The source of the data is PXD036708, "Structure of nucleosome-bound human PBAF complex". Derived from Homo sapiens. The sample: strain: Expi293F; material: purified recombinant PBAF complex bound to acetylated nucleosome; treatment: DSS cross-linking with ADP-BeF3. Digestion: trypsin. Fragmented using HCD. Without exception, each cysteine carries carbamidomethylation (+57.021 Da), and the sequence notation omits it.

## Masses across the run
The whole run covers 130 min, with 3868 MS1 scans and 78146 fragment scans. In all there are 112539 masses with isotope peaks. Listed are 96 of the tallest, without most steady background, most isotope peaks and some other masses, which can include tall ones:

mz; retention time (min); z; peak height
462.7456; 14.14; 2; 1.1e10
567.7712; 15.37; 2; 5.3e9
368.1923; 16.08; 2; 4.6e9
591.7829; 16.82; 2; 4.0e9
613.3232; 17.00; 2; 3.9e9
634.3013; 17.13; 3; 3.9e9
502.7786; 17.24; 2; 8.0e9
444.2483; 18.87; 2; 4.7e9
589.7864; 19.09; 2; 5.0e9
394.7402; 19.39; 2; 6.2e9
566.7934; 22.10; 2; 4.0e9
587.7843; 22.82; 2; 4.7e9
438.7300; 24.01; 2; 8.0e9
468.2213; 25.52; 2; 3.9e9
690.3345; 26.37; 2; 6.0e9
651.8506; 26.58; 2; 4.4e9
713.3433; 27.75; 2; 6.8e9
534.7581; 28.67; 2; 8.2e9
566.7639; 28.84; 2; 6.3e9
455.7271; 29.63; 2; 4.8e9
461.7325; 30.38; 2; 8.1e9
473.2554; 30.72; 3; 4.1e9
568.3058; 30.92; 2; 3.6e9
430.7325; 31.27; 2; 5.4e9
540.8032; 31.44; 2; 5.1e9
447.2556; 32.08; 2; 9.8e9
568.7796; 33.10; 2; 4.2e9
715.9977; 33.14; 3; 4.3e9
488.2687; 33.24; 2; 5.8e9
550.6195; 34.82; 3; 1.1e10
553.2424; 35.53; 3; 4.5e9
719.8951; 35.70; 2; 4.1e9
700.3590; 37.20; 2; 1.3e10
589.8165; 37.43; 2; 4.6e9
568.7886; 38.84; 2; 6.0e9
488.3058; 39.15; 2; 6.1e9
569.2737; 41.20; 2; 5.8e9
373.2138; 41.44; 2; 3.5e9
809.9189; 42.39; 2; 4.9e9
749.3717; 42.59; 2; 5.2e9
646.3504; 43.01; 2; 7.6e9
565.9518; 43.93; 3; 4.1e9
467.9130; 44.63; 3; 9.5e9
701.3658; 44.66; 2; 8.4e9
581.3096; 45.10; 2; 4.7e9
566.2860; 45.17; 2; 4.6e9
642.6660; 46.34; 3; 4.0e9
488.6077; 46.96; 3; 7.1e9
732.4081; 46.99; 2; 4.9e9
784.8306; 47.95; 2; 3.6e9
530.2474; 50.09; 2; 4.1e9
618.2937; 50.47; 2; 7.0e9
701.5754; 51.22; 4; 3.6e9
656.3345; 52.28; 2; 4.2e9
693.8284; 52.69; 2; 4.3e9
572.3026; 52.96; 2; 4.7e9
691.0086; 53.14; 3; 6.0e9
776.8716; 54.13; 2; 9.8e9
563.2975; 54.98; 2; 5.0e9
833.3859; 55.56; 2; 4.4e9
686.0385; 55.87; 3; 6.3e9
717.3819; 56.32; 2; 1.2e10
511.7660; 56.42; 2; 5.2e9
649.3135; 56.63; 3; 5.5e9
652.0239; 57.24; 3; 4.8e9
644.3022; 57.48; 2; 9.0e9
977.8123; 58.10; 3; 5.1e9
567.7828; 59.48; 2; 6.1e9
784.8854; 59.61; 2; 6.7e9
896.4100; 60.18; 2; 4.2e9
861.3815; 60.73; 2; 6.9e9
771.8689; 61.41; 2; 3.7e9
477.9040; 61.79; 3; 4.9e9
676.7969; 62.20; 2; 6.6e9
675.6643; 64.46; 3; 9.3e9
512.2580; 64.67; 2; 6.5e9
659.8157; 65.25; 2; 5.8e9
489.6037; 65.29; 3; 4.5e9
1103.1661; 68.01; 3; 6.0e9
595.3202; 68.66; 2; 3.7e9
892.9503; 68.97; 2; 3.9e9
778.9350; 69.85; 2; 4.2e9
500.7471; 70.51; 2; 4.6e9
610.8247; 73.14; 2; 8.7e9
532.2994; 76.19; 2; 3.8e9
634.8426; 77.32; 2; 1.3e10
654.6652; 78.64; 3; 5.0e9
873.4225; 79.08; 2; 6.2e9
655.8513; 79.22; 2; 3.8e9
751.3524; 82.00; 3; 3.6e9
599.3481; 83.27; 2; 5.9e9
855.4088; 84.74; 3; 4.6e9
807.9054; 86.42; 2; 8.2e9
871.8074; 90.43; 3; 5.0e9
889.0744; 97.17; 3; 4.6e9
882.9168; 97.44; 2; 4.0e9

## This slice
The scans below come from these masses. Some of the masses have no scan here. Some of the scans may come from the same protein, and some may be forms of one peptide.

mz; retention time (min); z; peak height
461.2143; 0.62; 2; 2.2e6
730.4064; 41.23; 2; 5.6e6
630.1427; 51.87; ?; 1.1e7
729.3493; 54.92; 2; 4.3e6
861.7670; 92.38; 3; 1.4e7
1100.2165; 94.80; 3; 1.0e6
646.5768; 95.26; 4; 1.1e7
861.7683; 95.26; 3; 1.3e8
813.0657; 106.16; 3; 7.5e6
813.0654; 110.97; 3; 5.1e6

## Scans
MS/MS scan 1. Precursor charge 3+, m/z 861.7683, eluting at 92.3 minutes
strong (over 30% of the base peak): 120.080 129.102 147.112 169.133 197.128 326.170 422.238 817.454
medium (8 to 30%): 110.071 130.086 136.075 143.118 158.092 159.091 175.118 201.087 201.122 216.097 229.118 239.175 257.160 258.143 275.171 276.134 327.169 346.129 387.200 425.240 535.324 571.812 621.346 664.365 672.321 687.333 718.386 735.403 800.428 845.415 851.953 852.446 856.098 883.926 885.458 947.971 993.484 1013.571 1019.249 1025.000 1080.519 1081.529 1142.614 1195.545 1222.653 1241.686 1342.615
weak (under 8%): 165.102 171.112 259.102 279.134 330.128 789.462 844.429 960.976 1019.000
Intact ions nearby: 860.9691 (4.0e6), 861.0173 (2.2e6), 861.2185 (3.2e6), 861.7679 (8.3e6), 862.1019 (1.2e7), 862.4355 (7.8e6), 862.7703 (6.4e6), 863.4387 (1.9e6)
Ions assigned: 147.112: y1; 275.171: y2; 422.238: y3; 535.324: y4; 664.365: y5; 735.403: y6; 993.484: y8; 1080.519: y9; 1195.545: y10; 1342.615: y11; 883.926: y15++; 718.386: b7; 817.454: b8; 1013.571: b10; 1142.614: b11; 571.812: b11++; 1241.686: b12; 621.346: b12++; 1025.000: b19++; 1081.529: b20++; 129.102: y1-H2O; 130.086: y1-NH3; 257.160: y2-H2O; 258.143: y2-NH3; 800.428: b8-NH3; 789.462: a8; 856.098: precursor-NH3+++; 143.118: int AV-CO; 169.133: int VP-CO; 171.112: int AV; 197.128: int VP; 201.087: int EA; 201.122: int VT; 216.097: int TN; 229.118: int VE; 276.134: int FQ; 326.170: int PVE; 330.128: int EEA; 425.240: int VPVE; 687.333: int PVEVFD; 120.080: imm. F
Candidate: KAVTNFGVPVEVFDSEEAEIFQK (prob. 0.99)

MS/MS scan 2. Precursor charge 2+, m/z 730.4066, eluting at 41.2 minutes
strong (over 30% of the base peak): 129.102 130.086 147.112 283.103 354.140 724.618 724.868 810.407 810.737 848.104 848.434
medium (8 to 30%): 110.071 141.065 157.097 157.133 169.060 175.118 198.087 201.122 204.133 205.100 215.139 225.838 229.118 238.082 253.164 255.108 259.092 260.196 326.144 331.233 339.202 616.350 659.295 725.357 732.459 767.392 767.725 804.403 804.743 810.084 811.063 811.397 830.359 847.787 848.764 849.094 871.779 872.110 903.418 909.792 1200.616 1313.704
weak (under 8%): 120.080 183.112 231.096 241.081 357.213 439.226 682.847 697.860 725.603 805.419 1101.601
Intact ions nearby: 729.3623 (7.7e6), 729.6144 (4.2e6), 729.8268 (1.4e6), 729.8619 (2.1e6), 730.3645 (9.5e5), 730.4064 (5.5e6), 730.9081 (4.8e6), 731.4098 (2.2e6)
Ions assigned: 147.112: y1; 260.196: y2; 331.233: y3; 616.350: y11++; 229.118: b2; 903.418: b8; 1200.616: b11; 1313.704: b12; 129.102: y1-H2O; 130.086: y1-NH3; 201.122: a2
Candidate: LDSSTQDRLIALK (prob. 0.90)

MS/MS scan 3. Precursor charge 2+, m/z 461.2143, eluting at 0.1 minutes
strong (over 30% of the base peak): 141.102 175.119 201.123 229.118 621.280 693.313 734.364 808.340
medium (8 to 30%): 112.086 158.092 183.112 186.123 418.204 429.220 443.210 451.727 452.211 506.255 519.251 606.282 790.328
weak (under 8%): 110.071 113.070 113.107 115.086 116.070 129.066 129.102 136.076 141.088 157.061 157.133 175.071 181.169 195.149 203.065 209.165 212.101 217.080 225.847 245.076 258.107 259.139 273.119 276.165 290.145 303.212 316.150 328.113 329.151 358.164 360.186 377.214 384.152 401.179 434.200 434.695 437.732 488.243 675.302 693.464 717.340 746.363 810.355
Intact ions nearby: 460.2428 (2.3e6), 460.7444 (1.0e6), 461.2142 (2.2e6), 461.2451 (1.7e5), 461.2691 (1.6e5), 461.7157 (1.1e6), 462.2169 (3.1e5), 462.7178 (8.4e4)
Ions assigned: 175.119: y1; 290.145: y2; 418.204: y3; 519.251: y4; 606.282: y5; 693.313: y6; 808.340: y7; 229.118: b2; 316.150: b3; 158.092: y1-NH3; 273.119: y2-NH3; 401.179: y3-NH3; 675.302: y6-H2O; 790.328: y7-H2O; 201.123: a2; 452.211: precursor-H2O++; 157.061: int SS-H2O; 175.071: int SS; 203.065: int DS; 112.086: imm. R-NH3
Candidate: LDSSTQDR (prob. 0.99)

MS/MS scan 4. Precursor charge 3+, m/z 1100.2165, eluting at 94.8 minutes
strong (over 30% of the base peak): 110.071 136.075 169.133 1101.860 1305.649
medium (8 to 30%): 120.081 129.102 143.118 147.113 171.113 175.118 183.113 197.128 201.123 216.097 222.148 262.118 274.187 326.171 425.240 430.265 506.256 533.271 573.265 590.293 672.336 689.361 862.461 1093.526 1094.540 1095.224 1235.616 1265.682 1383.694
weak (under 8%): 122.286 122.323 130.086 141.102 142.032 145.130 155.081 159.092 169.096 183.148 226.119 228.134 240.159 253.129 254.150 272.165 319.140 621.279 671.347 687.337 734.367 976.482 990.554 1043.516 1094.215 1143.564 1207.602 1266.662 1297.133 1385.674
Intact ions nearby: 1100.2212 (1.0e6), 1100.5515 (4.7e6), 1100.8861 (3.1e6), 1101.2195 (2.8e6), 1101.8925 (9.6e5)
Ions assigned: 175.118: y1; 506.256: y4; 621.279: y5; 734.367: y6; 862.461: y7; 990.554: y8; 1265.682: y10; 1093.526: y18++; 1305.649: y22++; 1383.694: y24++; 1043.516: y27+++; 171.113: b2; 533.271: b5; 590.293: b6; 689.361: b7; 1297.133: y22-NH3++; 254.150: b3-H2O; 573.265: b6-NH3; 671.347: b7-H2O; 672.336: b7-NH3; 143.118: a2; 1094.215: precursor-H2O+++; 1094.540: precursor-NH3+++; 169.133: int VP-CO; 183.113: int VT-H2O; 197.128: int VP; 201.123: int VT; 216.097: int TN; 262.118: int NF; 319.140: int NFG; 326.171: int PVE; 425.240: int VPVE; 687.337: int PVEVFD; 120.081: imm. F
Candidate: AVTNFGVPVEVFDSEEAEIFQKKLDETTR (prob. 0.99)

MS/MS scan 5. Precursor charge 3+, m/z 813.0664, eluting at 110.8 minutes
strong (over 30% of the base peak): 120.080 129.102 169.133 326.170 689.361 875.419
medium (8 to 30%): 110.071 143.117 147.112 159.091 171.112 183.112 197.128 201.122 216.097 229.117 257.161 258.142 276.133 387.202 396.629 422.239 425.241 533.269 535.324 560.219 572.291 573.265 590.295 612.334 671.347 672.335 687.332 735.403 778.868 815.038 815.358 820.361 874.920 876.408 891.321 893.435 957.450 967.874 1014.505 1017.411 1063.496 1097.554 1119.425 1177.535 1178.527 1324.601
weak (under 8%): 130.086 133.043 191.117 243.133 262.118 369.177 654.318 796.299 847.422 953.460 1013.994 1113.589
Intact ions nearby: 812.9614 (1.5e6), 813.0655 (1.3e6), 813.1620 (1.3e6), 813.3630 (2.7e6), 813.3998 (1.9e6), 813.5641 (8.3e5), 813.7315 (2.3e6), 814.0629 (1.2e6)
Ions assigned: 147.112: y1; 422.239: y3; 535.324: y4; 735.403: y6; 1177.535: y10; 1324.601: y11; 874.920: y15++; 171.112: b2; 533.269: b5; 590.295: b6; 689.361: b7; 1113.589: b11; 129.102: y1-H2O; 130.086: y1-NH3; 257.161: y2-H2O; 258.142: y2-NH3; 847.422: y7-NH3; 1063.496: y9-NH3; 369.177: b4-NH3; 573.265: b6-NH3; 671.347: b7-H2O; 672.335: b7-NH3; 143.117: a2; 169.133: int VP-CO; 183.112: int VT-H2O; 197.128: int VP; 201.122: int VT; 216.097: int TN; 229.117: int VE; 243.133: int EI; 262.118: int NF; 276.133: int FQ; 326.170: int PVE; 425.241: int VPVE; 120.080: imm. F; 875.419: y15++ isotope
Candidate: AVTNFGVPVEVFD(-h2o)SEEAEIFQK (prob. 0.15); else AVTNFGVPVEVFDSE(-h2o)EAEIFQK (prob. 0.10); else AVTNFGVPVEVFDS(-h2o)EEAEIFQK (prob. 0.10); else AVTNFGVPVEVFDSEE(-h2o)AEIFQK (prob. 0.05); else other (prob. 0.60)

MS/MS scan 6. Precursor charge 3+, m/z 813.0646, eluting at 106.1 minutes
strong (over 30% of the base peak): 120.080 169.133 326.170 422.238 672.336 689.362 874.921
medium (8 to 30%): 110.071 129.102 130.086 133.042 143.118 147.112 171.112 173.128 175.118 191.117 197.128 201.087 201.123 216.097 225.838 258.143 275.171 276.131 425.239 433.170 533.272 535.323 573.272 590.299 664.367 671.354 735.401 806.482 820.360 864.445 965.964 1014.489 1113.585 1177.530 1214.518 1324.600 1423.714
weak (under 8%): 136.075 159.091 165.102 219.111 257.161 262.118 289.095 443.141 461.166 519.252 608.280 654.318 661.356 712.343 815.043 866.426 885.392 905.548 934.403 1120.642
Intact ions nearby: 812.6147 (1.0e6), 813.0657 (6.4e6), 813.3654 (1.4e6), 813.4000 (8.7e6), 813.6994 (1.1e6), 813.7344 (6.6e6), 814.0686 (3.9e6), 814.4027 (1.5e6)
Ions assigned: 147.112: y1; 275.171: y2; 422.238: y3; 535.323: y4; 664.367: y5; 735.401: y6; 864.445: y7; 1177.530: y10; 1324.600: y11; 712.343: y12++; 874.921: y15++; 171.112: b2; 533.272: b5; 590.299: b6; 689.362: b7; 1113.585: b11; 129.102: y1-H2O; 130.086: y1-NH3; 257.161: y2-H2O; 258.143: y2-NH3; 573.272: b6-NH3; 671.354: b7-H2O; 672.336: b7-NH3; 143.118: a2; 169.133: int VP-CO; 173.128: int VT-CO; 197.128: int VP; 201.087: int EA; 201.123: int VT; 216.097: int TN; 262.118: int NF; 326.170: int PVE; 425.239: int VPVE; 443.141: int D(-h2o)SEE; 461.166: int FD(-h2o)SE; 120.080: imm. F
Candidate: AVTNFGVPVEVFD(-h2o)SEEAEIFQK (prob. 0.45); else AVTNFGVPVEVFDS(-h2o)EEAEIFQK (prob. 0.25); else AVTNFGVPVEVFDSE(-h2o)EAEIFQK (prob. 0.15)

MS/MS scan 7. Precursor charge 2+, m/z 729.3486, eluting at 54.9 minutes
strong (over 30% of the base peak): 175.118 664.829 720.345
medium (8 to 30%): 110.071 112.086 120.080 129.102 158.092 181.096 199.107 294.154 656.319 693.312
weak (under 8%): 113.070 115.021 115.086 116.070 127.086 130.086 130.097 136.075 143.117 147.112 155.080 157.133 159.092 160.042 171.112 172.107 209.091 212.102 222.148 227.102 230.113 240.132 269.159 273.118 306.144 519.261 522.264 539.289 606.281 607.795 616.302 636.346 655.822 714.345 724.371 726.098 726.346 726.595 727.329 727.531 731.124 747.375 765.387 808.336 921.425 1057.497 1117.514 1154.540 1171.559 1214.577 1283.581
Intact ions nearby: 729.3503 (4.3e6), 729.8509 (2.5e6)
Relative to scan 3, this peptide measures about 536.27 Da heavier. The peaks in common include that scan's y1, y5, y6 and y7. Moved by the same mass: that scan's b2 to 765.387 (b7 here).
Ions assigned: 175.118: y1; 606.281: y5; 693.312: y6; 808.336: y7; 921.425: y8; 616.302: y11++; 664.829: y12++; 227.102: b2; 765.387: b7; 1283.581: b12; 158.092: y1-NH3; 273.118: y2-NH3; 1117.514: y10-NH3; 1214.577: y11-NH3; 607.795: y11-NH3++; 655.822: y12-H2O++; 656.319: y12-NH3++; 209.091: b2-H2O; 306.144: b3-H2O; 747.375: b7-H2O; 199.107: a2; 720.345: precursor-H2O++; 127.086: int PG-CO; 155.080: int PG; 212.102: int TQ-H2O; 230.113: int TQ; 539.289: int PGRLD; 636.346: int PPGRLD; 112.086: imm. R-NH3
Candidate: EPPGRLDSSTQDR (prob. 0.99)

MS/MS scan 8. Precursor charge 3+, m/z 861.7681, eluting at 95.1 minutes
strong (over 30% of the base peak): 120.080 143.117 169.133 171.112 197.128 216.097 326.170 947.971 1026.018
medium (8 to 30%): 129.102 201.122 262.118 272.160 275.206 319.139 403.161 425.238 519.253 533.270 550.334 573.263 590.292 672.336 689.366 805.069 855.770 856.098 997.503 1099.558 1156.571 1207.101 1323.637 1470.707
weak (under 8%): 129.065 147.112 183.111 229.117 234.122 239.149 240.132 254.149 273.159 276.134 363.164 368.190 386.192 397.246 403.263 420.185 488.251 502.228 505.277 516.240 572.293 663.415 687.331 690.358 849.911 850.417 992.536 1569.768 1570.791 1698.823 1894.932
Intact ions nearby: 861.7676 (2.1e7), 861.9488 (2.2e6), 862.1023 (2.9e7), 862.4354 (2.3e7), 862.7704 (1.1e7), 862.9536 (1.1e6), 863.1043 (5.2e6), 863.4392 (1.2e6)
Relative to scan 4, this peptide measures about 715.35 Da lighter. Recurring here: that scan's b2, b5, b6 and b7. Shifted by that mass, divided by the ion's charge: scan 4's y7 to 147.112 (y1 here), y8 to 275.206 (y2 here), y10 to 550.334 (y4 here), y22++ to 947.971 (y16++ here), y24++ to 1026.018 (y18++ here).
Ions assigned: 147.112: y1; 275.206: y2; 403.263: y3; 550.334: y4; 663.415: y5; 992.536: y8; 1323.637: y11; 1470.707: y12; 1569.768: y13; 1698.823: y14; 849.911: y14++; 1894.932: y16; 947.971: y16++; 997.503: y17++; 1026.018: y18++; 1099.558: y19++; 1156.571: y20++; 1207.101: y21++; 805.069: y21+++; 171.112: b2; 272.160: b3; 533.270: b5; 590.292: b6; 689.366: b7; 129.102: y1-H2O; 254.149: b3-H2O; 368.190: b4-H2O; 516.240: b5-NH3; 573.263: b6-NH3; 672.336: b7-NH3; 143.117: a2; 505.277: a5; 855.770: precursor-H2O+++; 856.098: precursor-NH3+++; 169.133: int VP-CO; 183.111: int VT-H2O; 197.128: int VP; 201.122: int VT; 216.097: int TN; 229.117: int VE; 234.122: int NF-CO; 262.118: int NF; 276.134: int FQ; 319.139: int NFG; 326.170: int PVE; 363.164: int TNF; 420.185: int TNFG; 425.238: int VPVE; 687.331: int PVEVFD; 120.080: imm. F; 850.417: y14++ isotope
Candidate: AVTNFGVPVEVFDSEEAEIFQKK (prob. 0.99)

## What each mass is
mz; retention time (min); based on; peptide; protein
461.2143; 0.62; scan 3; LDSSTQDR; BRD7
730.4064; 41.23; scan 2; LDSSTQDRLIALK; BRD7
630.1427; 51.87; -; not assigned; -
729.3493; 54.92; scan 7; EPPGRLDSSTQDR; BRD7
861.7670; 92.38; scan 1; KAVTNFGVPVEVFDSEEAEIFQK; BRD7
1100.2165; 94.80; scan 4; AVTNFGVPVEVFDSEEAEIFQKKLDETTR; BRD7
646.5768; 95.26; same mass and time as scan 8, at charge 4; AVTNFGVPVEVFDSEEAEIFQKK; BRD7
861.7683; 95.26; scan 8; AVTNFGVPVEVFDSEEAEIFQKK; BRD7
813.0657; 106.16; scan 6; AVTNFGVPVEVFD(-h2o)SEEAEIFQK (site uncertain); BRD7
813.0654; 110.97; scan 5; AVTNFGVPVEVFD(-h2o)SEEAEIFQK (only a guess); BRD7, if the peptide is right

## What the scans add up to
- Scans 1, 2, 3, 4, 6, 7 and 8: 7 peptides of Bromodomain-containing protein 7 (BRD7, Q9NPI1). These scans cover residues 505-551 of its 651 residues. Scan 5 may belong here too.